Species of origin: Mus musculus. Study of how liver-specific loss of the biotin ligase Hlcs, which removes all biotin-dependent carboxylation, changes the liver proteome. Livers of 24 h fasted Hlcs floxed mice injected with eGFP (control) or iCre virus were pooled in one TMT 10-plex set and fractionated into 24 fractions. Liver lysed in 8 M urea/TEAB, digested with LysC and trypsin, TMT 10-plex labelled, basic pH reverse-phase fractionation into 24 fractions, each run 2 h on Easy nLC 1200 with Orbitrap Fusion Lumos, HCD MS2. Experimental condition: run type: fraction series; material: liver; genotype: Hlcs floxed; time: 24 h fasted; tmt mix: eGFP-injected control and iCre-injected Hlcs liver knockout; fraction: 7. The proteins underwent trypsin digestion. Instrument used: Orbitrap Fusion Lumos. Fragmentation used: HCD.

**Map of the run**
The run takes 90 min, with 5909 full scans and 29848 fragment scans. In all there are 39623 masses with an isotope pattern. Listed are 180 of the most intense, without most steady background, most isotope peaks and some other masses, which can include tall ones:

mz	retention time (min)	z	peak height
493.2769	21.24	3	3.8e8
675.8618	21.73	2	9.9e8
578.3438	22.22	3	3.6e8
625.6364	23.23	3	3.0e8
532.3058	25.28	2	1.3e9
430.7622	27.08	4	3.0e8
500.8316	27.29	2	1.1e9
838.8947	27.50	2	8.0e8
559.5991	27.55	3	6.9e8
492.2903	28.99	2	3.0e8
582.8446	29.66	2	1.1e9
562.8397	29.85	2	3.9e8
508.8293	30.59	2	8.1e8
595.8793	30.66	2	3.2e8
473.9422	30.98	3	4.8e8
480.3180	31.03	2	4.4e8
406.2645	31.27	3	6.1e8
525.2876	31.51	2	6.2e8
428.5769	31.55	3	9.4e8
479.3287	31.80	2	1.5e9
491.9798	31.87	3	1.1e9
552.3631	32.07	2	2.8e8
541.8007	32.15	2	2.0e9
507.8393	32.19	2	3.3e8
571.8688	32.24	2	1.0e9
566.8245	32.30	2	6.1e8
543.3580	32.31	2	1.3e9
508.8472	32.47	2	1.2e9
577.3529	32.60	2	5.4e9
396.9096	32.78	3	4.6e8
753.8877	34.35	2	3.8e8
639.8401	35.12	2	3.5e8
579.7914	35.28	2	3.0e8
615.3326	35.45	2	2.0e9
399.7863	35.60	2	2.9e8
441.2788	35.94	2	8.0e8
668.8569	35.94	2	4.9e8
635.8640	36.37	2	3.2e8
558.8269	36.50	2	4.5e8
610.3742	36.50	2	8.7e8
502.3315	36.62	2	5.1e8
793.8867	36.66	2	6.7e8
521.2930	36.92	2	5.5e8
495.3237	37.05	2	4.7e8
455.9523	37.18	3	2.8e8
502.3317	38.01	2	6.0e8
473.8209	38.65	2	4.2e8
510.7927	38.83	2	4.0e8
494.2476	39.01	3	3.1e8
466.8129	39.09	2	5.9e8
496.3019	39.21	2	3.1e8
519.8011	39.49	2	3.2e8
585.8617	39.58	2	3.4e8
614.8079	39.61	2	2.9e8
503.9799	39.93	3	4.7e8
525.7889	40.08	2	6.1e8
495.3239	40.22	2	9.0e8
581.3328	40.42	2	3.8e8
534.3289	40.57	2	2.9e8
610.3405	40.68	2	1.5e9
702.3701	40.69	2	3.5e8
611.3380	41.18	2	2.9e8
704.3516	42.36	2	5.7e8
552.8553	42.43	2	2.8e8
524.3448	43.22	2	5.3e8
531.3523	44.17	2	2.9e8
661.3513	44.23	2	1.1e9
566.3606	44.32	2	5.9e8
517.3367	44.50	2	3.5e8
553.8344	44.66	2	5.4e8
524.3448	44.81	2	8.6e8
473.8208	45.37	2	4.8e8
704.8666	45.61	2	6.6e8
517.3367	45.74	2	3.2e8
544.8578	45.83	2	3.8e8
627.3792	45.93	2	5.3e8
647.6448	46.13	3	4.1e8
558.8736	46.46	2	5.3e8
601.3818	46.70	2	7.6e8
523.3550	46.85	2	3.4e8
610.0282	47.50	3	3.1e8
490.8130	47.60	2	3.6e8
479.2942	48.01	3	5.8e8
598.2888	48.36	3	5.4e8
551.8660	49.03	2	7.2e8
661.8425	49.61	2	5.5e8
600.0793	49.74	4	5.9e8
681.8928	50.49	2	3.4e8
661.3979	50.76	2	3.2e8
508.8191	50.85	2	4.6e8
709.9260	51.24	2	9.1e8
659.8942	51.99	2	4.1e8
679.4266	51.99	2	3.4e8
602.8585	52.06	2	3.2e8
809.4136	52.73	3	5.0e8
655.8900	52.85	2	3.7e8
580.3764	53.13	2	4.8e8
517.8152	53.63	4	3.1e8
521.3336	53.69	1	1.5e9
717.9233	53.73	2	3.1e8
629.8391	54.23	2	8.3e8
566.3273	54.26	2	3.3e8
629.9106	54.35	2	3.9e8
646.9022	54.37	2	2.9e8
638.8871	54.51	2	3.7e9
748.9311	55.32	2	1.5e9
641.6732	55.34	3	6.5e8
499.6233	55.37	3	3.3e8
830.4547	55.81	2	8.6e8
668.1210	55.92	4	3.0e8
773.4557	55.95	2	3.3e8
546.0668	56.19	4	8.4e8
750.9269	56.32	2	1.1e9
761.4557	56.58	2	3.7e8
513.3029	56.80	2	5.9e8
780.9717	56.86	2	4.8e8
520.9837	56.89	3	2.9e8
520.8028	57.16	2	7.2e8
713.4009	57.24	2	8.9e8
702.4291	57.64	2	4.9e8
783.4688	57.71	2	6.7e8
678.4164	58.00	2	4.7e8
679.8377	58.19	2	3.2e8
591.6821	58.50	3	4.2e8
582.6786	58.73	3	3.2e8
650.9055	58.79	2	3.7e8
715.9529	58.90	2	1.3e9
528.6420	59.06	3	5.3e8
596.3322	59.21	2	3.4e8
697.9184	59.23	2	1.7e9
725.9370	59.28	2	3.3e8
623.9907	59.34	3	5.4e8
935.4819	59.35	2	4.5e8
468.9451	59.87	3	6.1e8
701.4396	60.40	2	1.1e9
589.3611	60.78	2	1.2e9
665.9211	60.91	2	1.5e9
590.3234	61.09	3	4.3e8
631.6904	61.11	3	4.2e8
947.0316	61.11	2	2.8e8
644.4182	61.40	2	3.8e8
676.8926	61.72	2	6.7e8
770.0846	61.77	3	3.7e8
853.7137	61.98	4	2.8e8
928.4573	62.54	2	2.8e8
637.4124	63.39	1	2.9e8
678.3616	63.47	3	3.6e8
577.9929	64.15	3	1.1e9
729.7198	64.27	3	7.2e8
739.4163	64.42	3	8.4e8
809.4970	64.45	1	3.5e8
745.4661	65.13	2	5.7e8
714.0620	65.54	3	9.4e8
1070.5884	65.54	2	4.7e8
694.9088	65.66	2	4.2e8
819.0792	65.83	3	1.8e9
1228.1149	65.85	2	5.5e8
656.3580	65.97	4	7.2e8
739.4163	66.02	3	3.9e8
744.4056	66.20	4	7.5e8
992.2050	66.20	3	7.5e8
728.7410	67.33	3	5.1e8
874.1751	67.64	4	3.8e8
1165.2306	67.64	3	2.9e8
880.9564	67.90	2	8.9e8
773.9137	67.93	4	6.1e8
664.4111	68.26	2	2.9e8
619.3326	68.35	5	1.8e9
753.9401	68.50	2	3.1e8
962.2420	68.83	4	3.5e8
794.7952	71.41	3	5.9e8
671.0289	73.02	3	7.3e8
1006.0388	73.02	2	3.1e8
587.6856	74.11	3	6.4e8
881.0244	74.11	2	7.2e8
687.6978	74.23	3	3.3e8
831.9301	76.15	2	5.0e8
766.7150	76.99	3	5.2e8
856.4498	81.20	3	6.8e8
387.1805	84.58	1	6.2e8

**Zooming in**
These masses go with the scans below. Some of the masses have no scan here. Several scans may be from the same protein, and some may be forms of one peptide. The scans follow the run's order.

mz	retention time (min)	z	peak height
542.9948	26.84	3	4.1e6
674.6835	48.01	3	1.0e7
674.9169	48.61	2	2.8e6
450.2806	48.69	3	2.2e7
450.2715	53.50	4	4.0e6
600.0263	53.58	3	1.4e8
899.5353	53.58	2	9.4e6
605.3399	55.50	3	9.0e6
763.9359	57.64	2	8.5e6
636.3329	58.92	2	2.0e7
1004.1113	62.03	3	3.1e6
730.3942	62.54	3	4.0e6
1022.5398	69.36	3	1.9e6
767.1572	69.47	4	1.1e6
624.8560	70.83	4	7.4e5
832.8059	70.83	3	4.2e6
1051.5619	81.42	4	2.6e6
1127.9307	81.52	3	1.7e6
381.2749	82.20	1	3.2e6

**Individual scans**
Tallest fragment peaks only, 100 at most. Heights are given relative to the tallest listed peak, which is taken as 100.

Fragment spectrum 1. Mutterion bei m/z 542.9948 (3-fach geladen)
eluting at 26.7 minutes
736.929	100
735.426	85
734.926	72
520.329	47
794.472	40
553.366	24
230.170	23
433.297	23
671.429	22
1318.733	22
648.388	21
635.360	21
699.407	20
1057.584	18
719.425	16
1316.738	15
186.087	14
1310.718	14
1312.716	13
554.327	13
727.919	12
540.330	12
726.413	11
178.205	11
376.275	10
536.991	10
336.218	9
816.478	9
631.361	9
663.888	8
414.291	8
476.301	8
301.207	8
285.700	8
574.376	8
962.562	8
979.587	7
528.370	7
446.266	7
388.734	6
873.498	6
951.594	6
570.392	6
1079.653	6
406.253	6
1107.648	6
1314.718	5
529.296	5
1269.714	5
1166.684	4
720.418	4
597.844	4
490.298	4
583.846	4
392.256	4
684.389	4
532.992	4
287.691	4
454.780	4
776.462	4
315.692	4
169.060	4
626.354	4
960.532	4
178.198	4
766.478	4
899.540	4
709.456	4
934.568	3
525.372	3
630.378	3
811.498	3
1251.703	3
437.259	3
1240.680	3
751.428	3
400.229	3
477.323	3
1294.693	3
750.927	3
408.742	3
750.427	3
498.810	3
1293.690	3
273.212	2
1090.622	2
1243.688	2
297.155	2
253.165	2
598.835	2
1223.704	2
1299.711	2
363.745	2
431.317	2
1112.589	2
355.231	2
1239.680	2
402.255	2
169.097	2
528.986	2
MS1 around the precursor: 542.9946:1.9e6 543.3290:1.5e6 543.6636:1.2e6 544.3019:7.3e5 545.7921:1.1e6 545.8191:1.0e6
Proposed sequence: [TMT6plex]-ALRPSGPAQSGK[TMT6plex] - 0.99
Annotated peaks: 230.170 -> whole tag, 273.212 -> a1, 285.700 -> b3^2+, 297.155 -> PAQ internal, 301.207 -> b1, 315.692 -> y4-H2O^2+, 376.275 -> y1, 400.229 -> y6-NH3^2+, 406.253 -> b6^2+, 408.742 -> y6^2+, 414.291 -> b2, 433.297 -> y2, 446.266 -> b7-NH3^2+, 454.780 -> b7^2+, 490.298 -> b8^2+, 520.329 -> y3, 529.296 -> y9^2+, 536.991 -> parent-H2O^3+, 553.366 -> b3-NH3, 554.327 -> b9^2+, 570.392 -> b3, 597.844 -> b10^2+, 598.835 -> y10-NH3^2+, 626.354 -> b11^2+, 630.378 -> y4-H2O, 631.361 -> y4-NH3, 648.388 -> y4, 663.888 -> y11^2+, 719.425 -> y5, 794.472 -> b6-NH3, 811.498 -> b6, 816.478 -> y6, 873.498 -> y7, 951.594 -> a8, 960.532 -> y8, 962.562 -> b8-NH3, 979.587 -> b8, 1057.584 -> y9, 1079.653 -> a9, 1090.622 -> b9-NH3, 1107.648 -> b9, 1223.704 -> a11, 1251.703 -> b11

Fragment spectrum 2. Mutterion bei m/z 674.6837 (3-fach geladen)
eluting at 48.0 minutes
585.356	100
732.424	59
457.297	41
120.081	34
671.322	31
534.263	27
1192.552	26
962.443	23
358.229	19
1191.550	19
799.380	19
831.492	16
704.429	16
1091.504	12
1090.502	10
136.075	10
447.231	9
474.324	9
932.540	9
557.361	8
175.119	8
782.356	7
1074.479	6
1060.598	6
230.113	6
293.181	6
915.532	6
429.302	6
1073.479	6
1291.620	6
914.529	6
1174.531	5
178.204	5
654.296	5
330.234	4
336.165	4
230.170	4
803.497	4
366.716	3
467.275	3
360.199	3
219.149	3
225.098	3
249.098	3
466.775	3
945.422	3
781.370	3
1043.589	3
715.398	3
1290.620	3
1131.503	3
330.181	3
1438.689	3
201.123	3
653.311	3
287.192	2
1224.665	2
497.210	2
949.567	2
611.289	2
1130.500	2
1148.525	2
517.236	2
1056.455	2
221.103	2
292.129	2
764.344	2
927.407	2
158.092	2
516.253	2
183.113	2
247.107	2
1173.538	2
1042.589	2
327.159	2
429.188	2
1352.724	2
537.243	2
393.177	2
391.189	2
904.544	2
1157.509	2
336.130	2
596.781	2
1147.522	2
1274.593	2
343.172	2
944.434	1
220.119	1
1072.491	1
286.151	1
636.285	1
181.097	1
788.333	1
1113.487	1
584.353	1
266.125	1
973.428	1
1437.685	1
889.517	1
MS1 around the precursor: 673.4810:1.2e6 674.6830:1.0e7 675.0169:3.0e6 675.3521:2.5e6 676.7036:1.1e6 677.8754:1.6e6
Proposed sequence: [TMT6plex]-GAVQFVTQYQHSSGQR - 0.99
Annotated peaks: 120.081 -> imm(F), 136.075 -> imm(Y), 158.092 -> y1-NH3, 175.119 -> y1, 183.113 -> VT-H2O internal, 201.123 -> VT internal, 225.098 -> HS internal, 230.113 -> TQ internal, 230.170 -> whole tag, 266.125 -> QH internal, 286.151 -> y2-NH3, 287.192 -> b1, 292.129 -> QY internal, 327.159 -> y6-H2O^2+, 330.234 -> a2, 336.165 -> y6^2+, 343.172 -> y3-NH3, 358.229 -> b2, 360.199 -> y3, 391.189 -> y7-H2O^2+, 393.177 -> TQY internal, 429.188 -> YQH internal, 429.302 -> a3, 447.231 -> y4, 457.297 -> b3, 516.253 -> y5-H2O, 517.236 -> y5-NH3, 534.263 -> y5, 537.243 -> y9-NH3^2+, 557.361 -> a4, 585.356 -> b4, 653.311 -> y6-H2O, 654.296 -> y6-NH3, 671.322 -> y6, 704.429 -> a5, 715.398 -> b5-NH3, 732.424 -> b5, 781.370 -> y7-H2O, 782.356 -> y7-NH3, 799.380 -> y7, 803.497 -> a6, 831.492 -> b6, 904.544 -> a7, 914.529 -> b7-H2O, 915.532 -> b7-H2O M+1, 932.540 -> b7, 944.434 -> y8-H2O, 945.422 -> y8-NH3, 962.443 -> y8, 1042.589 -> b8-H2O, 1060.598 -> b8, 1072.491 -> y9-H2O, 1073.479 -> y9-NH3, 1074.479 -> y9-NH3 M+1, 1090.502 -> y9, 1091.504 -> y9 M+1, 1173.538 -> y10-H2O, 1174.531 -> y10-NH3, 1191.550 -> y10, 1192.552 -> y10 M+1, 1290.620 -> y11, 1437.685 -> y12

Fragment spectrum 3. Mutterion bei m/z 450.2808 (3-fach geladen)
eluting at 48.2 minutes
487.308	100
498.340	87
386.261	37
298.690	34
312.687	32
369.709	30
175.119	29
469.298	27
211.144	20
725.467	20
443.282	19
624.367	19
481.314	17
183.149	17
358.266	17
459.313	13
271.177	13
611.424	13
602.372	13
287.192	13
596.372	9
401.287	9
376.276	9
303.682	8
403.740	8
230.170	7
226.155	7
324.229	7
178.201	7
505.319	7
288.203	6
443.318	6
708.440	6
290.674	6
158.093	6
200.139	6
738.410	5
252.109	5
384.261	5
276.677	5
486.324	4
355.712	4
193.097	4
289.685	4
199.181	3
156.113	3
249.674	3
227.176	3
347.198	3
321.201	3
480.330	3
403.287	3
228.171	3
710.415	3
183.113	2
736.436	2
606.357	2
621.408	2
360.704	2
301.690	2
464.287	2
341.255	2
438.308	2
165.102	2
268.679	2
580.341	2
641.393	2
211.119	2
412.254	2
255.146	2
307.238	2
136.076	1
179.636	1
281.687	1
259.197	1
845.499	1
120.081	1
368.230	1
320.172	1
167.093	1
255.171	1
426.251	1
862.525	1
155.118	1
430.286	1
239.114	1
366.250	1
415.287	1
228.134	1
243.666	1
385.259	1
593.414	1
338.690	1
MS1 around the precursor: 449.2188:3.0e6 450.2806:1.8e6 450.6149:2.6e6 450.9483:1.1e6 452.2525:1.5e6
Proposed sequence: [TMT6plex]-GVTHNIPLLR - 0.99
Annotated peaks: 158.093 -> y1-NH3, 175.119 -> y1, 183.149 -> IP-CO internal, 199.181 -> LL-CO internal, 200.139 -> NI-CO internal, 211.119 -> TH-CO internal, 211.144 -> IP internal, 227.176 -> LL internal, 228.134 -> NI internal, 230.170 -> whole tag, 239.114 -> TH internal, 249.674 -> y4^2+, 252.109 -> HN internal, 259.197 -> a1, 271.177 -> y2-NH3, 287.192 -> b1, 288.203 -> y2, 303.682 -> b4-H2O^2+, 312.687 -> b4^2+, 324.229 -> IPL internal, 358.266 -> a2, 360.704 -> b5-H2O^2+, 369.709 -> b5^2+, 384.261 -> y3-NH3, 386.261 -> b2, 401.287 -> y3, 426.251 -> b6^2+, 459.313 -> a3, 469.298 -> b3-H2O, 480.330 -> y4-H2O, 481.314 -> y4-NH3, 487.308 -> b3, 498.340 -> y4, 596.372 -> a4, 606.357 -> b4-H2O, 611.424 -> y5, 624.367 -> b4, 708.440 -> y6-NH3, 710.415 -> a5, 725.467 -> y6, 738.410 -> b5, 845.499 -> y7-NH3, 862.525 -> y7

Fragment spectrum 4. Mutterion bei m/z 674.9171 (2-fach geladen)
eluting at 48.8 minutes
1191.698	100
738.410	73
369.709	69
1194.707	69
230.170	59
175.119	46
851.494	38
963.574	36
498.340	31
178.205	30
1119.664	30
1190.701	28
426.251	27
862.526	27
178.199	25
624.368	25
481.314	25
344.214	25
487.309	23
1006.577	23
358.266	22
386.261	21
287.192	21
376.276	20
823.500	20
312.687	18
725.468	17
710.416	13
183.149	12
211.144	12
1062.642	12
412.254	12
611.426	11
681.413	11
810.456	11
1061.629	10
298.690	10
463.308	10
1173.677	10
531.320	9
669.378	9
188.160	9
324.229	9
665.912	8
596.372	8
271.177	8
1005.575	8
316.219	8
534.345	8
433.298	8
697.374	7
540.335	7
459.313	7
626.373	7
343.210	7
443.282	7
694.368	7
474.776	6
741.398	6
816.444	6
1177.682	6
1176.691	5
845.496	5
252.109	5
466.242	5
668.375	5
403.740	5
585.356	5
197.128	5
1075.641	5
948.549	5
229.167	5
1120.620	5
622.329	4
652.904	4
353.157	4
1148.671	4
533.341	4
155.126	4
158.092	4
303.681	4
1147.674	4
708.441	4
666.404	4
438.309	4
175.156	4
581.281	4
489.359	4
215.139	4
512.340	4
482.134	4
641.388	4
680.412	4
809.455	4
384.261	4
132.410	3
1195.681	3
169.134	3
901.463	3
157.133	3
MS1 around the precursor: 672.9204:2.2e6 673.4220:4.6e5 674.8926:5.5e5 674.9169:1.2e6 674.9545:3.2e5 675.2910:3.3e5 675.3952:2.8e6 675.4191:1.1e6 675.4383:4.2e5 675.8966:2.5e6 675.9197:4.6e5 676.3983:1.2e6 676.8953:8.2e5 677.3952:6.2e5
Same neutral mass as scan 3, in a different charge state. The peaks in common include that scan's b5, b5^2+, b6^2+, y1, y4, y5, y6 and y7.
Proposed sequence: [TMT6plex]-GVTHNIPLLR - 0.99
Annotated peaks: 158.092 -> y1-NH3, 175.119 -> y1, 183.149 -> IP-CO internal, 211.144 -> IP internal, 230.170 -> whole tag, 252.109 -> HN internal, 271.177 -> y2-NH3, 287.192 -> b1, 324.229 -> IPL internal, 353.157 -> THN internal, 358.266 -> a2, 369.709 -> b5^2+, 384.261 -> y3-NH3, 386.261 -> b2, 426.251 -> b6^2+, 459.313 -> a3, 466.242 -> THNI internal, 474.776 -> b7^2+, 481.314 -> y4-NH3, 487.309 -> b3, 498.340 -> y4, 531.320 -> b8^2+, 596.372 -> a4, 611.426 -> y5, 624.368 -> b4, 665.912 -> parent-H2O^2+, 666.404 -> parent-NH3^2+, 708.441 -> y6-NH3, 710.416 -> a5, 725.468 -> y6, 738.410 -> b5, 823.500 -> a6, 845.496 -> y7-NH3, 851.494 -> b6, 862.526 -> y7, 948.549 -> b7, 963.574 -> y8, 1061.629 -> b8, 1062.642 -> y9
Apparently also in the isolation window: [TMT6plex]-NPVEFTGK[TMT6plex] (2+, m/z 675.40): 376.276 -> y1, 433.298 -> y2, 534.345 -> y3, 540.335 -> b3, 669.378 -> b4, 681.413 -> y4, 810.456 -> y5, 816.444 -> b5, 1006.577 -> y7

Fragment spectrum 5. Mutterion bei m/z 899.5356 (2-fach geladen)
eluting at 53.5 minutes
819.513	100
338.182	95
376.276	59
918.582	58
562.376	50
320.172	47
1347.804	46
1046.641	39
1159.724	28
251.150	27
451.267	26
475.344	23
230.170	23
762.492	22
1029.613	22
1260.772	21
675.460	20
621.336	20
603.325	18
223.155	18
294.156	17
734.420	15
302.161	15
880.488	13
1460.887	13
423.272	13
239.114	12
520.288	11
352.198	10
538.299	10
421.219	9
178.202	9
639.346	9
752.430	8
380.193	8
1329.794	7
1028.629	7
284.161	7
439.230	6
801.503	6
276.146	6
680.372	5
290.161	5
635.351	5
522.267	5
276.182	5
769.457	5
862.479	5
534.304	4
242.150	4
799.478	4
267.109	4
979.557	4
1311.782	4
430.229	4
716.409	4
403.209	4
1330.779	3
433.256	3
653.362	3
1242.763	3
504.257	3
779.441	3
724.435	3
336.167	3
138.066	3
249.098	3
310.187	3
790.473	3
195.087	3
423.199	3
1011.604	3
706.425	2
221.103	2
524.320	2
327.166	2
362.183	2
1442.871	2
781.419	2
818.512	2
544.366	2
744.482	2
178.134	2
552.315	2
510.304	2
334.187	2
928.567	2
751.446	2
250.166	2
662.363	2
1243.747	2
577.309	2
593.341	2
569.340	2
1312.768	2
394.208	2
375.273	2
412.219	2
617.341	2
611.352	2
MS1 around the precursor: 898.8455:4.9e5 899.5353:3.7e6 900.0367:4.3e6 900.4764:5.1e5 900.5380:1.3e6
Proposed sequence: VTHLSTLQVGSLSVK[TMT6plex] - 0.99
Annotated peaks: 221.103 -> TH-H2O internal, 223.155 -> HL-CO internal, 230.170 -> whole tag, 239.114 -> TH internal, 242.150 -> LQ internal, 251.150 -> HL internal, 310.187 -> a3, 320.172 -> b3-H2O, 334.187 -> THL-H2O internal, 338.182 -> b3, 352.198 -> THL internal, 376.276 -> y1, 423.272 -> a4, 430.229 -> STLQ internal, 433.256 -> b4-H2O, 439.230 -> THLS internal, 451.267 -> b4, 475.344 -> y2, 510.304 -> a5, 520.288 -> b5-H2O, 538.299 -> b5, 544.366 -> y3-H2O, 562.376 -> y3, 611.352 -> a6, 621.336 -> b6-H2O, 639.346 -> b6, 653.362 -> b13-H2O^2+, 662.363 -> b13^2+, 675.460 -> y4, 724.435 -> a7, 734.420 -> b7-H2O, 744.482 -> y5-H2O, 752.430 -> b7, 762.492 -> y5, 790.473 -> y13-H2O^2+, 799.478 -> y13^2+, 801.503 -> y6-H2O, 819.513 -> y6, 862.479 -> b8-H2O, 880.488 -> b8, 918.582 -> y7, 979.557 -> b9, 1028.629 -> y8-H2O, 1029.613 -> y8-NH3, 1046.641 -> y8, 1159.724 -> y9, 1242.763 -> y10-H2O, 1243.747 -> y10-NH3, 1260.772 -> y10, 1329.794 -> y11-H2O, 1330.779 -> y11-NH3, 1347.804 -> y11, 1442.871 -> y12-H2O, 1460.887 -> y12

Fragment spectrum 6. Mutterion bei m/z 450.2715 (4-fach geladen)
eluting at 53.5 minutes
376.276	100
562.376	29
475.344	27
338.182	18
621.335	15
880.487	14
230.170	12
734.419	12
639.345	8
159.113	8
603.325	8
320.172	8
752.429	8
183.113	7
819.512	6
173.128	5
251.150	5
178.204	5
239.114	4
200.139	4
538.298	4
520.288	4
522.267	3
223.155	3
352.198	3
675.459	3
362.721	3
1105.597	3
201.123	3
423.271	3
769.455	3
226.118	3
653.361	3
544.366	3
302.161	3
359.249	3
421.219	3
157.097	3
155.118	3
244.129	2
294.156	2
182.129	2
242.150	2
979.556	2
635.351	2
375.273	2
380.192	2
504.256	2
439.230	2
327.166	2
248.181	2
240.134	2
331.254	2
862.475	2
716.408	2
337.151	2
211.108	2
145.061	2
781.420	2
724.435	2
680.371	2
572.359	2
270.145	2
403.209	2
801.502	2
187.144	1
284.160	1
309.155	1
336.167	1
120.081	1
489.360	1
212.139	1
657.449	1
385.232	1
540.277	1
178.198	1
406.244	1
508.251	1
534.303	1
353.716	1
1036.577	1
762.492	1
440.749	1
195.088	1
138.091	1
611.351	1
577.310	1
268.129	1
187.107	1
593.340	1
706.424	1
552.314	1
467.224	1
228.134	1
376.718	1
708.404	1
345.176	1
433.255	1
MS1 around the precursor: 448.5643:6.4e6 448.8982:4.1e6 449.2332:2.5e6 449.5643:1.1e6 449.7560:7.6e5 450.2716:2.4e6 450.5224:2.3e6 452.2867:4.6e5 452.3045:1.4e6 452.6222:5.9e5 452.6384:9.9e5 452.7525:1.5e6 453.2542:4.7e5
The same neutral mass as scan 5, in a different charge state and at about the same time. Shared peaks include scan 5's b8, b9, y1, y2, y3, y4, y5 and y6.
Proposed sequence: VTHLSTLQVGSLSVK[TMT6plex] - 0.99
Annotated peaks: 145.061 -> GS internal, 157.097 -> VG internal, 159.113 -> SV-CO internal, 173.128 -> a2, 183.113 -> b2-H2O, 187.107 -> SV internal, 200.139 -> QV-CO internal, 201.123 -> b2, 223.155 -> HL-CO internal, 226.118 -> VGS-H2O internal, 228.134 -> QV internal, 230.170 -> whole tag, 239.114 -> TH internal, 242.150 -> LQ internal, 244.129 -> VGS internal, 251.150 -> HL internal, 338.182 -> b3, 345.176 -> GSLS internal, 352.198 -> THL internal, 359.249 -> y1-NH3, 376.276 -> y1, 376.718 -> b7^2+, 433.255 -> b4-H2O, 439.230 -> THLS internal, 440.749 -> b8^2+, 475.344 -> y2, 520.288 -> b5-H2O, 538.298 -> b5, 544.366 -> y3-H2O, 562.376 -> y3, 611.351 -> a6, 621.335 -> b6-H2O, 639.345 -> b6, 653.361 -> b13-H2O^2+, 657.449 -> y4-H2O, 675.459 -> y4, 724.435 -> a7, 734.419 -> b7-H2O, 752.429 -> b7, 762.492 -> y5, 801.502 -> y6-H2O, 819.512 -> y6, 862.475 -> b8-H2O, 880.487 -> b8, 979.556 -> b9, 1036.577 -> b10, 1105.597 -> b11-H2O

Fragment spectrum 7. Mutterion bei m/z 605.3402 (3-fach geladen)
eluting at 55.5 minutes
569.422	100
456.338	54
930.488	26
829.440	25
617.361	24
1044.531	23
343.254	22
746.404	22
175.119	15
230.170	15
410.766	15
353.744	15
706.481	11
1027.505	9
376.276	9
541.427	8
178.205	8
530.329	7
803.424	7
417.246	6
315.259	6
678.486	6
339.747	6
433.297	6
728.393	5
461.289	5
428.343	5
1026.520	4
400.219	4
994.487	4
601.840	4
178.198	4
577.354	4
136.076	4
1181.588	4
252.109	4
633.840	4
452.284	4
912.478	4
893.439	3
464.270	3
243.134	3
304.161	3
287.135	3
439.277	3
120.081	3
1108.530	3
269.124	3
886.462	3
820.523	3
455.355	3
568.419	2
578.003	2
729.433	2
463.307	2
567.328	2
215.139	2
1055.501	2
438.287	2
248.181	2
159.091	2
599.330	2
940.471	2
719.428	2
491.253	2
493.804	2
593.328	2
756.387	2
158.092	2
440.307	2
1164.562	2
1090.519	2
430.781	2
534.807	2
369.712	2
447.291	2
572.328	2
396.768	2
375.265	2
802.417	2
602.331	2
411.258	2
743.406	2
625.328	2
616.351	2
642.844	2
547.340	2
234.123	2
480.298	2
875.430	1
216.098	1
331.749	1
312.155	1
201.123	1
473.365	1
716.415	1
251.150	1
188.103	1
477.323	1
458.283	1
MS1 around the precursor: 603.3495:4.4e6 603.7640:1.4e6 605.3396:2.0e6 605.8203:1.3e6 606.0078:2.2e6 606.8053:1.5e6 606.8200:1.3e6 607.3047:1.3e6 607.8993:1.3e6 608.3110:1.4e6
Proposed sequence: [TMT6plex]-IILHNTM[Oxidation]ESLLER - 0.99
Annotated peaks: 158.092 -> y1-NH3, 175.119 -> y1, 188.103 -> NT-CO internal, 201.123 -> SL internal, 215.139 -> LE-CO internal, 216.098 -> NT internal, 230.170 -> whole tag, 243.134 -> LE internal, 251.150 -> LH internal, 252.109 -> HN internal, 287.135 -> y2-NH3, 304.161 -> y2, 315.259 -> a1, 343.254 -> b1, 353.744 -> b4^2+, 400.219 -> y3-NH3, 410.766 -> b5^2+, 417.246 -> y3, 428.343 -> a2, 452.284 -> b6-H2O^2+, 456.338 -> b2, 461.289 -> b6^2+, 530.329 -> y4, 534.807 -> b7^2+, 541.427 -> a3, 569.422 -> b3, 599.330 -> b8^2+, 617.361 -> y5, 633.840 -> b9-H2O^2+, 642.844 -> b9^2+, 678.486 -> a4, 706.481 -> b4, 728.393 -> y6-H2O, 746.404 -> y6, 820.523 -> b5, 829.440 -> y7-CH4SO, 875.430 -> y7-H2O, 893.439 -> y7, 930.488 -> y8-CH4SO, 994.487 -> y8, 1044.531 -> y9-CH4SO, 1090.519 -> y9-H2O, 1108.530 -> y9, 1181.588 -> y10-CH4SO

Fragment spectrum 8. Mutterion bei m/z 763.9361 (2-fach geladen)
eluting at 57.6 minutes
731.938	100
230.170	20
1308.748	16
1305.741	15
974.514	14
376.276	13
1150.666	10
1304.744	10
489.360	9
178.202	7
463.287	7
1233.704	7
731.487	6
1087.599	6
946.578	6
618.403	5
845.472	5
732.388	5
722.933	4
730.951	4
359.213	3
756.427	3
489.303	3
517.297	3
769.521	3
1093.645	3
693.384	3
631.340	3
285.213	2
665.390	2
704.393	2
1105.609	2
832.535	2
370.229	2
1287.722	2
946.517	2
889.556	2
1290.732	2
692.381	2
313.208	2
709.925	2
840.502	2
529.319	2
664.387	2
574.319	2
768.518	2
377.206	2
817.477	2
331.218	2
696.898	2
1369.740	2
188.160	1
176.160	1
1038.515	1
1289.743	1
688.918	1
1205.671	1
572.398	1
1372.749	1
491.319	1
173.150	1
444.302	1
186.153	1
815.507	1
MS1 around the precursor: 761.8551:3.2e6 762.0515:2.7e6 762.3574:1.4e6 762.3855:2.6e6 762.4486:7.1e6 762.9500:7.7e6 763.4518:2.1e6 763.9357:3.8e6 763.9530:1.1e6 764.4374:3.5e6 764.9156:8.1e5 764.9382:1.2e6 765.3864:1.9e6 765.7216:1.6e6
Proposed sequence: [TMT6plex]-M[Oxidation]GFGGTLEIK[TMT6plex] - 0.99
Annotated peaks: 230.170 -> whole tag, 370.229 -> b2-CH4SO, 376.276 -> y1, 377.206 -> b1, 489.360 -> y2, 517.297 -> b3-CH4SO, 574.319 -> b4-CH4SO, 618.403 -> y3, 631.340 -> b5-CH4SO, 731.487 -> y4, 731.938 -> parent-CH4SO^2+, 732.388 -> b6-CH4SO, 815.507 -> y5-NH3, 832.535 -> y5, 845.472 -> b7-CH4SO, 889.556 -> y6, 946.578 -> y7, 974.514 -> b8-CH4SO, 1038.515 -> b8, 1087.599 -> b9-CH4SO, 1093.645 -> y8, 1150.666 -> y9

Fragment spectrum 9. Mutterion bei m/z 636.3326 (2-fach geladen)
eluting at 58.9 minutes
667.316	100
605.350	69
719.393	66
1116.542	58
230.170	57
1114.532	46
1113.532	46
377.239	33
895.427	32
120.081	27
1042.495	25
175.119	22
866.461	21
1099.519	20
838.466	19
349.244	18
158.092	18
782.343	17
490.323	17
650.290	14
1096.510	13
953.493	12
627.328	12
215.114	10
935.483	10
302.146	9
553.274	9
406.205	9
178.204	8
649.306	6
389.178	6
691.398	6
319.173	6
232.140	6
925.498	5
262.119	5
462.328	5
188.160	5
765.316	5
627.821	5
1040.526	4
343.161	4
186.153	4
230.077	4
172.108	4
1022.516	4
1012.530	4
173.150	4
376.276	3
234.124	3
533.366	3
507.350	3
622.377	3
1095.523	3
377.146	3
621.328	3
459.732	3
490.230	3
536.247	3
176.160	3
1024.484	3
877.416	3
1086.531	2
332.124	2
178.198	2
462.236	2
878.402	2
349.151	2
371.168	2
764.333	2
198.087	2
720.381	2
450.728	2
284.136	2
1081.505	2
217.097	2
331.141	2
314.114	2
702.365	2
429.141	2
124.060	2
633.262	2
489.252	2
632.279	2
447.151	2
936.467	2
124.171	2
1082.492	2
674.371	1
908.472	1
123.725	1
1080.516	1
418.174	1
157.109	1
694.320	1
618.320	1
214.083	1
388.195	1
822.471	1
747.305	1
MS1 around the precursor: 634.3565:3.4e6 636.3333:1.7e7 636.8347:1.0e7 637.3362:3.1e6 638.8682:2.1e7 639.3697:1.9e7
Proposed sequence: [TMT6plex]-FLDNFSSGR - 0.99
Annotated peaks: 120.081 -> imm(F), 157.109 -> y1-H2O, 158.092 -> y1-NH3, 175.119 -> y1, 215.114 -> y2-NH3, 230.077 -> DN internal, 230.170 -> whole tag, 232.140 -> y2, 234.124 -> NF-CO internal, 262.119 -> NF internal, 302.146 -> y3-NH3, 319.173 -> y3, 331.141 -> NFS-H2O internal, 343.161 -> LDN internal, 349.151 -> NFS internal, 349.244 -> a1, 377.146 -> DNF internal, 377.239 -> b1, 388.195 -> y4-H2O, 389.178 -> y4-NH3, 406.205 -> y4, 462.328 -> a2, 490.230 -> LDNF internal, 490.323 -> b2, 536.247 -> y5-NH3, 553.274 -> y5, 605.350 -> b3, 627.328 -> parent-H2O^2+, 627.821 -> parent-NH3^2+, 649.306 -> y6-H2O, 650.290 -> y6-NH3, 667.316 -> y6, 691.398 -> a4, 702.365 -> b4-NH3, 719.393 -> b4, 764.333 -> y7-H2O, 765.316 -> y7-NH3, 782.343 -> y7, 838.466 -> a5, 866.461 -> b5, 877.416 -> y8-H2O, 878.402 -> y8-NH3, 895.427 -> y8, 925.498 -> a6, 935.483 -> b6-H2O, 936.467 -> b6-NH3, 953.493 -> b6, 1012.530 -> a7, 1022.516 -> b7-H2O, 1040.526 -> b7, 1080.516 -> b8-NH3

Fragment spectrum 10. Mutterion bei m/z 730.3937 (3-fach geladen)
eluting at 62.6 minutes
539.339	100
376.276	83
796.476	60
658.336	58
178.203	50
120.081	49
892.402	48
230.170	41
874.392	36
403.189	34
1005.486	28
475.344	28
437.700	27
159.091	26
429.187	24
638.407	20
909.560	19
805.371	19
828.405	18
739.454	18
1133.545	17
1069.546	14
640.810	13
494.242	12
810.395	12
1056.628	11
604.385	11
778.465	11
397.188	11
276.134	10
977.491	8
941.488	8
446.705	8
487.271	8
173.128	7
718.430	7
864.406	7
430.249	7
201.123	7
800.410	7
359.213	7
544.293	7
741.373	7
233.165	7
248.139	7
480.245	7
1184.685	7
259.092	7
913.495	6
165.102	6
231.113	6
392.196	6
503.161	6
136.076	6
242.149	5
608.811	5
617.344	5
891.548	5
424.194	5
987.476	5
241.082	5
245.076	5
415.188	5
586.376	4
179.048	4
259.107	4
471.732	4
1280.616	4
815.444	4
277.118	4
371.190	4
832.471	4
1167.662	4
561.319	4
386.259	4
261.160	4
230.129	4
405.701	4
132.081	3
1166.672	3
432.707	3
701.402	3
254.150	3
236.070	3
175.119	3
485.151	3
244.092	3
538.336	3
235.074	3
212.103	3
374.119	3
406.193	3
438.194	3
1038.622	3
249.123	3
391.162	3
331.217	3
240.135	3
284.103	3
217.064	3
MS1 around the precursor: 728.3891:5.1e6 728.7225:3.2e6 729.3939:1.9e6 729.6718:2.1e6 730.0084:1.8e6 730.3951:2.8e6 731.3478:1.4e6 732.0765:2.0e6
Proposed sequence: [TMT6plex]-EAGGNM[Oxidation]SIQFLGTVYK[TMT6plex] - 0.99
Annotated peaks: 120.081 -> imm(F), 136.076 -> imm(Y), 173.128 -> SI-CO internal, 201.123 -> SI internal, 217.064 -> M[Oxidation]S-H2O internal, 230.170 -> whole tag, 233.165 -> FL-CO internal, 235.074 -> M[Oxidation]S internal, 242.149 -> IQ internal, 248.139 -> QF-CO internal, 261.160 -> FL internal, 276.134 -> QF internal, 331.217 -> a1, 359.213 -> b1, 376.276 -> y1, 430.249 -> b2, 487.271 -> b3, 539.339 -> y2, 544.293 -> b4, 638.407 -> y3, 658.336 -> b5, 739.454 -> y4, 741.373 -> b6-CH4SO, 778.465 -> y5-H2O, 796.476 -> y5, 805.371 -> b6, 828.405 -> b7-CH4SO, 864.406 -> a7, 874.392 -> b7-H2O, 891.548 -> y6-H2O, 892.402 -> b7, 909.560 -> y6, 941.488 -> b8-CH4SO, 977.491 -> a8, 987.476 -> b8-H2O, 1005.486 -> b8, 1038.622 -> y7-H2O, 1056.628 -> y7, 1069.546 -> b9-CH4SO, 1133.545 -> b9, 1166.672 -> y8-H2O, 1167.662 -> y8-NH3, 1184.685 -> y8, 1280.616 -> b10

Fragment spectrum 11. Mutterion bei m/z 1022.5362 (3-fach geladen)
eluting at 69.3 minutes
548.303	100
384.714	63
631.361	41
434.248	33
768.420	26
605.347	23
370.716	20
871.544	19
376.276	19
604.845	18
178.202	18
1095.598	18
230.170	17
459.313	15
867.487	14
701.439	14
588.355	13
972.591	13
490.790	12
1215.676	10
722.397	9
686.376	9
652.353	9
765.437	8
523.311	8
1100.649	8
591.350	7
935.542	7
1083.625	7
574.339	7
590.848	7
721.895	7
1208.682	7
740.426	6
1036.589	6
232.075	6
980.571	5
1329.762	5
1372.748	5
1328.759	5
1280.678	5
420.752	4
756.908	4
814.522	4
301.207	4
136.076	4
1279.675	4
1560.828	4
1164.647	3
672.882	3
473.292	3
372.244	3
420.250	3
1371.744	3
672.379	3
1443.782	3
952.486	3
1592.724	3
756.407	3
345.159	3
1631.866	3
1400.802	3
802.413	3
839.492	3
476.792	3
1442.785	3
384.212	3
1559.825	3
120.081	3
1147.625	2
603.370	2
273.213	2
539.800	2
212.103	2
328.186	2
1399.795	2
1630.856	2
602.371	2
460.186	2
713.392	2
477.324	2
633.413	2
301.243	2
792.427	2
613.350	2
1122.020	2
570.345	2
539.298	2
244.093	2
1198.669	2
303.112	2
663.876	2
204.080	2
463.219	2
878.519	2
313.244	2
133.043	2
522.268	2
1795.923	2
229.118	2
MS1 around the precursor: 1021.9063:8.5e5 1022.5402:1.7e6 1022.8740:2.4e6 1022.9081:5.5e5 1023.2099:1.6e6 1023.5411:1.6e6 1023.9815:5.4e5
Proposed sequence: [TMT6plex]-AATTGHVIDIYAC[Carbamidomethyl]ALDQTGLLEM[Oxidation]K[TMT6plex] - 0.99
Annotated peaks: 133.043 -> imm(C(cam)), 136.076 -> imm(Y), 204.080 -> AC[Carbamidomethyl]-CO internal, 229.118 -> ID internal, 230.170 -> whole tag, 232.075 -> AC[Carbamidomethyl] internal, 244.093 -> DQ internal, 273.213 -> a1, 301.207 -> b1, 303.112 -> AC[Carbamidomethyl]A internal, 328.186 -> VID internal, 345.159 -> C[Carbamidomethyl]AL internal, 372.244 -> b2, 376.276 -> y1, 384.714 -> b6^2+, 434.248 -> b7^2+, 459.313 -> y2-CH4SO, 460.186 -> C[Carbamidomethyl]ALD internal, 463.219 -> DIYA internal, 473.292 -> b3, 490.790 -> b8^2+, 523.311 -> y2, 539.298 -> b9-H2O^2+, 539.800 -> b9-H2O^2+ M+1, 548.303 -> b9^2+, 574.339 -> b4, 588.355 -> y3-CH4SO, 603.370 -> a5, 604.845 -> b10^2+, 605.347 -> b10^2+ M+1, 613.350 -> b5-H2O, 631.361 -> b5, 652.353 -> y3, 686.376 -> b11^2+, 701.439 -> y4-CH4SO, 721.895 -> b12^2+, 722.397 -> b12^2+ M+1, 740.426 -> a6, 765.437 -> y4, 768.420 -> b6, 814.522 -> y5-CH4SO, 839.492 -> a7, 867.487 -> b7, 871.544 -> y6-CH4SO, 878.519 -> y5, 935.542 -> y6, 972.591 -> y7-CH4SO, 980.571 -> b8, 1036.589 -> y7, 1095.598 -> b9, 1100.649 -> y8-CH4SO, 1147.625 -> y8-NH3, 1164.647 -> y8, 1208.682 -> b10, 1215.676 -> y9-CH4SO, 1279.675 -> y9, 1280.678 -> y9 M+1, 1328.759 -> y10-CH4SO, 1329.762 -> y10-CH4SO M+1, 1371.744 -> b11, 1372.748 -> b11 M+1, 1399.795 -> y11-CH4SO, 1400.802 -> y11-CH4SO M+1, 1442.785 -> b12, 1443.782 -> b12 M+1, 1559.825 -> y12-CH4SO, 1560.828 -> y12-CH4SO M+1, 1630.856 -> y13-CH4SO, 1631.866 -> y13-CH4SO M+1

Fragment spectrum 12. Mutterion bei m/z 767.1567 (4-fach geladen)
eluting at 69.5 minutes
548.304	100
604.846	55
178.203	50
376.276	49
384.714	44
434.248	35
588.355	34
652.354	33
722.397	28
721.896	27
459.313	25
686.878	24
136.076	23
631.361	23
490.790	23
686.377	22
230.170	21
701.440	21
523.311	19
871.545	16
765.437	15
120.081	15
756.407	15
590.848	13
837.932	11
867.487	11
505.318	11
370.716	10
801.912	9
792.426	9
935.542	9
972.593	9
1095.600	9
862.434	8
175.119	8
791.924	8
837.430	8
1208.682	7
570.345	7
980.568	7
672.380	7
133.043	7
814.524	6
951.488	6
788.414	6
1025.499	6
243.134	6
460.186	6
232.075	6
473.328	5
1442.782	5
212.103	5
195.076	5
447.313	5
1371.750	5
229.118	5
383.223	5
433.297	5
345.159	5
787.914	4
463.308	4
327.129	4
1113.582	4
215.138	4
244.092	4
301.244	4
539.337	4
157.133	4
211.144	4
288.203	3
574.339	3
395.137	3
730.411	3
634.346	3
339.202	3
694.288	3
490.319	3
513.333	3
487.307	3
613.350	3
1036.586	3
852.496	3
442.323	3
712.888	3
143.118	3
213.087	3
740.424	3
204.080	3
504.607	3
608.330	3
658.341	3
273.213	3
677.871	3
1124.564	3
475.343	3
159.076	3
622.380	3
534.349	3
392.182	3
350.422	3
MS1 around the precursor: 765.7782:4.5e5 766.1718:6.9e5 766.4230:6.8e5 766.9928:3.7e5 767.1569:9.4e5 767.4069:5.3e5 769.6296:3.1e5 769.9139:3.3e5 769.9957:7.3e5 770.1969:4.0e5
The same neutral mass as scan 11, at another charge and at about the same time. Shared peaks include that scan's b12, b12^2+, y1, y2, y3, y4, y6 and y7.
Proposed sequence: [TMT6plex]-AATTGHVIDIYAC[Carbamidomethyl]ALDQTGLLEM[Oxidation]K[TMT6plex] - 0.99
Annotated peaks: 133.043 -> imm(C(cam)), 136.076 -> imm(Y), 159.076 -> TG internal, 204.080 -> AC[Carbamidomethyl]-CO internal, 215.138 -> LE-CO internal, 229.118 -> ID internal, 230.170 -> whole tag, 232.075 -> AC[Carbamidomethyl] internal, 243.134 -> LE internal, 244.092 -> DQ internal, 273.213 -> a1, 345.159 -> C[Carbamidomethyl]AL internal, 376.276 -> y1, 383.223 -> y4^2+, 384.714 -> b6^2+, 392.182 -> DIY internal, 395.137 -> YAC[Carbamidomethyl] internal, 434.248 -> b7^2+, 459.313 -> y2-CH4SO, 460.186 -> C[Carbamidomethyl]ALD internal, 490.790 -> b8^2+, 523.311 -> y2, 548.304 -> b9^2+, 574.339 -> b4, 588.355 -> y3-CH4SO, 604.846 -> b10^2+, 613.350 -> b5-H2O, 631.361 -> b5, 634.346 -> y3-H2O, 652.354 -> y3, 686.377 -> b11^2+, 686.878 -> b11^2+ M+1, 701.440 -> y4-CH4SO, 712.888 -> b12-H2O^2+, 721.896 -> b12^2+, 722.397 -> b12^2+ M+1, 765.437 -> y4, 801.912 -> b13^2+, 814.524 -> y5-CH4SO, 837.430 -> b14^2+, 837.932 -> b14^2+ M+1, 867.487 -> b7, 871.545 -> y6-CH4SO, 935.542 -> y6, 951.488 -> b16^2+, 972.593 -> y7-CH4SO, 980.568 -> b8, 1036.586 -> y7, 1095.600 -> b9, 1208.682 -> b10, 1371.750 -> b11, 1442.782 -> b12

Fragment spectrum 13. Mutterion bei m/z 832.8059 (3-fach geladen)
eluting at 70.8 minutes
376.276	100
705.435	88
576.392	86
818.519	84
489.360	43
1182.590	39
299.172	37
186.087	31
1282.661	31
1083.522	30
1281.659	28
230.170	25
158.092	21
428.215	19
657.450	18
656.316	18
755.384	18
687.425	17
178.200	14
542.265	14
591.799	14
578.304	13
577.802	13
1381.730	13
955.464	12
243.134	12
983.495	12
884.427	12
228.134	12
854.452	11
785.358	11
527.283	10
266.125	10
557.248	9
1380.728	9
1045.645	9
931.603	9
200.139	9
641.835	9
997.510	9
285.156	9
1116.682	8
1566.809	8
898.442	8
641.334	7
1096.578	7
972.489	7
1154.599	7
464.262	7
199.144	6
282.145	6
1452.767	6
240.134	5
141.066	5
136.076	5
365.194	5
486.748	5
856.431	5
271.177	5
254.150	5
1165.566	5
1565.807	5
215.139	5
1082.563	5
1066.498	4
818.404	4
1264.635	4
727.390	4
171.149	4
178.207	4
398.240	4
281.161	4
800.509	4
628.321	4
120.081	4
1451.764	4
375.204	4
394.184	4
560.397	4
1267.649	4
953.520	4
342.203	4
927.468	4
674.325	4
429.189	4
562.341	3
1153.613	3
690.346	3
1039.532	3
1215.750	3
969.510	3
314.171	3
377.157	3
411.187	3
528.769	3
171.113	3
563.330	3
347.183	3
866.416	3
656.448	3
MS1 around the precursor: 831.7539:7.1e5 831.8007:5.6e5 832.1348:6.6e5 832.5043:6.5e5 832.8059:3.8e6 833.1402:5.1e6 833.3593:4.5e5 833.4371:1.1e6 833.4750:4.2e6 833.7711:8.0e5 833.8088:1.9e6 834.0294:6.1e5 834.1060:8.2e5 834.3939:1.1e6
Proposed sequence: NALEVYQHQVVVANILESIK[TMT6plex] - 0.99
Annotated peaks: 136.076 -> imm(Y), 158.092 -> a2, 171.113 -> VA internal, 171.149 -> VV-CO internal, 186.087 -> b2, 199.144 -> VV internal, 200.139 -> QV-CO internal, 215.139 -> LE-CO internal, 228.134 -> QV internal, 230.170 -> whole tag, 243.134 -> LE internal, 266.125 -> QH internal, 271.177 -> a3, 281.161 -> b3-H2O, 282.145 -> b3-NH3, 285.156 -> VAN internal, 299.172 -> b3, 314.171 -> ALE internal, 342.203 -> LEV internal, 365.194 -> HQV internal, 376.276 -> y1, 394.184 -> QHQ internal, 398.240 -> VANI internal, 411.187 -> b4-NH3, 428.215 -> b4, 429.189 -> YQH internal, 464.262 -> HQVV internal, 489.360 -> y2, 527.283 -> b5, 542.265 -> b9^2+, 557.248 -> YQHQ internal, 576.392 -> y3, 591.799 -> b10^2+, 641.334 -> b11^2+, 641.835 -> b11^2+ M+1, 687.425 -> y4-H2O, 690.346 -> b6, 705.435 -> y4, 800.509 -> y5-H2O, 818.404 -> b7, 818.519 -> y5, 927.468 -> a8, 931.603 -> y6, 955.464 -> b8, 1045.645 -> y7, 1066.498 -> b9-NH3, 1083.522 -> b9, 1116.682 -> y8, 1154.599 -> a10, 1165.566 -> b10-NH3, 1182.590 -> b10, 1215.750 -> y9, 1264.635 -> b11-NH3, 1281.659 -> b11, 1282.661 -> b11 M+1, 1380.728 -> b12, 1381.730 -> b12 M+1, 1451.764 -> b13, 1452.767 -> b13 M+1, 1565.807 -> b14, 1566.809 -> b14 M+1

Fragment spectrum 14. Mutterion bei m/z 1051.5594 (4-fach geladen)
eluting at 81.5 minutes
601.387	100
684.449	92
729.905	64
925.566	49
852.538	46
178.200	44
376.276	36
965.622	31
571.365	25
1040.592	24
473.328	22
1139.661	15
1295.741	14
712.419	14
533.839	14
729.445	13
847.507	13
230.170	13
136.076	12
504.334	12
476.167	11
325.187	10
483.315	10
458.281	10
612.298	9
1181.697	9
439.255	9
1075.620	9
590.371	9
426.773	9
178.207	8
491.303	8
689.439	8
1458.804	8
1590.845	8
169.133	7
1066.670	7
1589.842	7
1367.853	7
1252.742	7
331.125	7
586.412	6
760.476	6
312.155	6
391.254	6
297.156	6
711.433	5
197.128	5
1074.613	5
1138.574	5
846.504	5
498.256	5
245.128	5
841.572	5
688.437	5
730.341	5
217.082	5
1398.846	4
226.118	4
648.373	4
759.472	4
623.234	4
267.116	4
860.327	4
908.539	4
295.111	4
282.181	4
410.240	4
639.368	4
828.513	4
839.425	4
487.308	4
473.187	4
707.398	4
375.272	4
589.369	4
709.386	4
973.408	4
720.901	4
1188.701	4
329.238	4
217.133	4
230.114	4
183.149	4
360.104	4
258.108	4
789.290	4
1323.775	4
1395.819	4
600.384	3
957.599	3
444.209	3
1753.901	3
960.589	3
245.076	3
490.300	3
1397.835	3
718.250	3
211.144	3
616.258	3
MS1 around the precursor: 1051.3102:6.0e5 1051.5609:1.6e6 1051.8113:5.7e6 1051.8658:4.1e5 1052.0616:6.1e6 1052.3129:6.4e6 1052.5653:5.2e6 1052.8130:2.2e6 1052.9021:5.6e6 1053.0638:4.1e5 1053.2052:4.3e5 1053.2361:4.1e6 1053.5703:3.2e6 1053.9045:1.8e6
Proposed sequence: [TMT6plex]-VELLPALTDNYMYLIIDEDTQEAAIVDPVQPQK[TMT6plex] - 0.99
Annotated peaks: 136.076 -> imm(Y), 169.133 -> PV-CO internal, 183.149 -> LP-CO internal, 197.128 -> PV internal, 211.144 -> LP internal, 217.082 -> TD internal, 226.118 -> QP internal, 230.114 -> TQ internal, 230.170 -> whole tag, 245.076 -> DE internal, 258.108 -> QE internal, 267.116 -> YM-CO internal, 282.181 -> LPA internal, 295.111 -> YM internal, 312.155 -> VDP internal, 325.187 -> PVQ internal, 329.238 -> b1, 331.125 -> TDN internal, 360.104 -> DED internal, 376.276 -> y1, 444.209 -> LTDN internal, 458.281 -> b2, 473.187 -> IDED internal, 487.308 -> y2-NH3, 498.256 -> PALTD internal, 504.334 -> y2, 571.365 -> b3, 601.387 -> y3, 612.298 -> PALTDN internal, 684.449 -> b4, 711.433 -> y4-H2O, 712.419 -> y4-NH3, 729.445 -> y4, 828.513 -> y5, 852.538 -> b6, 908.539 -> y6-NH3, 925.566 -> y6, 965.622 -> b7, 1040.592 -> y7, 1066.670 -> b8, 1139.661 -> y8, 1181.697 -> b9, 1252.742 -> y9, 1295.741 -> b10, 1323.775 -> y10, 1458.804 -> b11, 1589.842 -> b12, 1590.845 -> b12 M+1

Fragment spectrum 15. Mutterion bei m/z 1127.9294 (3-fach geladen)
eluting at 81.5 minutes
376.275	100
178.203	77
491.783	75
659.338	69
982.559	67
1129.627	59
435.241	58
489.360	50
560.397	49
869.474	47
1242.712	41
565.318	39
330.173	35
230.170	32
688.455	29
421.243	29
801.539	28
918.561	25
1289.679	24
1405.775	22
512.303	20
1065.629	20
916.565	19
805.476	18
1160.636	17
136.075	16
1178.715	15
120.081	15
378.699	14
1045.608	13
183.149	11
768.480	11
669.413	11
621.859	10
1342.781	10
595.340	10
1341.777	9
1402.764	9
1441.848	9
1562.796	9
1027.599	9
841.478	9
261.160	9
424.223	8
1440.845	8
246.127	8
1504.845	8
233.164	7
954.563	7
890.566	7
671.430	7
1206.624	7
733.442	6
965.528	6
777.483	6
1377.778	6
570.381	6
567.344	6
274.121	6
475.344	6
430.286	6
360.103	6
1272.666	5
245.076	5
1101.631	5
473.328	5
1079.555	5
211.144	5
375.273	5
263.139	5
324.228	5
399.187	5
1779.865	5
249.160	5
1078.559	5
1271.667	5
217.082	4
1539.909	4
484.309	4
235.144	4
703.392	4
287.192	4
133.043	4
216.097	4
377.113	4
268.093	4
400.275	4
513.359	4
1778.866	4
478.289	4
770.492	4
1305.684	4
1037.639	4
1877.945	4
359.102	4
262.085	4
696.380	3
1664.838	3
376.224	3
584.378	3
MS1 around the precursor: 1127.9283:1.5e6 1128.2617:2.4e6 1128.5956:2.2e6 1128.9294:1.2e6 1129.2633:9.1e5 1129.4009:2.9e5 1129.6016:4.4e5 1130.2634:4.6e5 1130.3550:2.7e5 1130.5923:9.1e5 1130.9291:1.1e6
Proposed sequence: [TMT6plex]-GPQM[Oxidation]PLIFLYVVDTC[Carbamidomethyl]IEDEDLQALK[TMT6plex] - 0.99
Annotated peaks: 120.081 -> imm(F), 133.043 -> imm(C(cam)), 136.075 -> imm(Y), 183.149 -> PL-CO internal, 211.144 -> PL internal, 217.082 -> DT internal, 230.170 -> whole tag, 233.164 -> IF-CO internal, 235.144 -> YV-CO internal, 245.076 -> ED internal, 246.127 -> C[Carbamidomethyl]I-CO internal, 261.160 -> IF internal, 262.085 -> TC[Carbamidomethyl] internal, 263.139 -> YV internal, 274.121 -> C[Carbamidomethyl]I internal, 287.192 -> b1, 324.228 -> PLI internal, 359.102 -> DTC[Carbamidomethyl]-H2O internal, 360.103 -> DED internal, 376.224 -> LYV internal, 376.275 -> y1, 377.113 -> DTC[Carbamidomethyl] internal, 424.223 -> FLY internal, 484.309 -> a3, 489.360 -> y2, 512.303 -> b3, 560.397 -> y3, 584.378 -> PLIFL internal, 595.340 -> b4-CH4SO, 659.338 -> b4, 671.430 -> y4-NH3, 688.455 -> y4, 696.380 -> PQM[Oxidation]PLI internal, 801.539 -> y5, 805.476 -> b6-CH4SO, 841.478 -> a6, 869.474 -> b6, 916.565 -> y6, 918.561 -> b7-CH4SO, 954.563 -> a7, 965.528 -> b7-NH3, 982.559 -> b7, 1027.599 -> y7-H2O, 1045.608 -> y7, 1065.629 -> b8-CH4SO, 1101.631 -> a8, 1129.627 -> b8, 1160.636 -> y8, 1178.715 -> b9-CH4SO, 1242.712 -> b9, 1271.667 -> y9-H2O, 1272.666 -> y9-H2O M+1, 1289.679 -> y9, 1341.777 -> b10-CH4SO, 1342.781 -> b10-CH4SO M+1, 1377.778 -> a10, 1402.764 -> y10, 1405.775 -> b10, 1440.845 -> b11-CH4SO, 1441.848 -> b11-CH4SO M+1, 1504.845 -> b11, 1539.909 -> b12-CH4SO, 1562.796 -> y11, 1778.866 -> y13, 1779.865 -> y13 M+1, 1877.945 -> y14

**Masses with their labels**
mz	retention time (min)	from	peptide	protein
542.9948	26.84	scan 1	[TMT6plex]-ALRPSGPAQSGK[TMT6plex]	Ppcs
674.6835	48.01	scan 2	[TMT6plex]-GAVQFVTQYQHSSGQR	Sec23a
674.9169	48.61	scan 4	[TMT6plex]-GVTHNIPLLR	Pcca
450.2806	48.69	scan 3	[TMT6plex]-GVTHNIPLLR	Pcca
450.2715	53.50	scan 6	VTHLSTLQVGSLSVK[TMT6plex]	Hagh
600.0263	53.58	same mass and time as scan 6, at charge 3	VTHLSTLQVGSLSVK[TMT6plex]	Hagh
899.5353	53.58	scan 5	VTHLSTLQVGSLSVK[TMT6plex]	Hagh
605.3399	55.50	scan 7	[TMT6plex]-IILHNTM[Oxidation]ESLLER	Ykt6
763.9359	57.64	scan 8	[TMT6plex]-M[Oxidation]GFGGTLEIK[TMT6plex]	Sec23a
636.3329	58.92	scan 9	[TMT6plex]-FLDNFSSGR	Ppcs
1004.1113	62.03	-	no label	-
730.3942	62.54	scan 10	[TMT6plex]-EAGGNM[Oxidation]SIQFLGTVYK[TMT6plex]	Pcca
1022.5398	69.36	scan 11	[TMT6plex]-AATTGHVIDIYAC[Carbamidomethyl]ALDQTGLLEM[Oxidation]K[TMT6plex]	Sec23a
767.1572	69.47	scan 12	[TMT6plex]-AATTGHVIDIYAC[Carbamidomethyl]ALDQTGLLEM[Oxidation]K[TMT6plex]	Sec23a
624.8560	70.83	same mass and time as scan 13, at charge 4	NALEVYQHQVVVANILESIK[TMT6plex]	Ppcs
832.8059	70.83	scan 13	NALEVYQHQVVVANILESIK[TMT6plex]	Ppcs
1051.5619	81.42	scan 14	[TMT6plex]-VELLPALTDNYMYLIIDEDTQEAAIVDPVQPQK[TMT6plex]	Hagh
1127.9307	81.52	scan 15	[TMT6plex]-GPQM[Oxidation]PLIFLYVVDTC[Carbamidomethyl]IEDEDLQALK[TMT6plex]	Sec23a
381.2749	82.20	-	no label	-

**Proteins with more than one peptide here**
- Scans 1, 9 and 13: 3 peptides of Phosphopantothenate--cysteine ligase (Ppcs, Q8VDG5). These scans cover residues 56-64, 104-115 and 245-264 of its 311 residues.
- Scans 2, 8, 11, 12 and 15: 4 peptides of Protein transport protein Sec23A (Sec23a, Q01405). These scans cover residues 124-148, 338-361, 400-409 and 477-492 of its 765 residues.
- Scans 3, 4 and 10: 2 peptides of Propionyl-CoA carboxylase alpha chain, mitochondrial (Pcca, Q91ZA3). These scans cover residues 473-482 and 616-631 of its 724 residues.
- Scans 5, 6 and 14: 2 peptides of Hydroxyacylglutathione hydrolase, mitochondrial (Hagh, Q99KB8). These scans cover residues 52-84 and 138-152 of its 309 residues.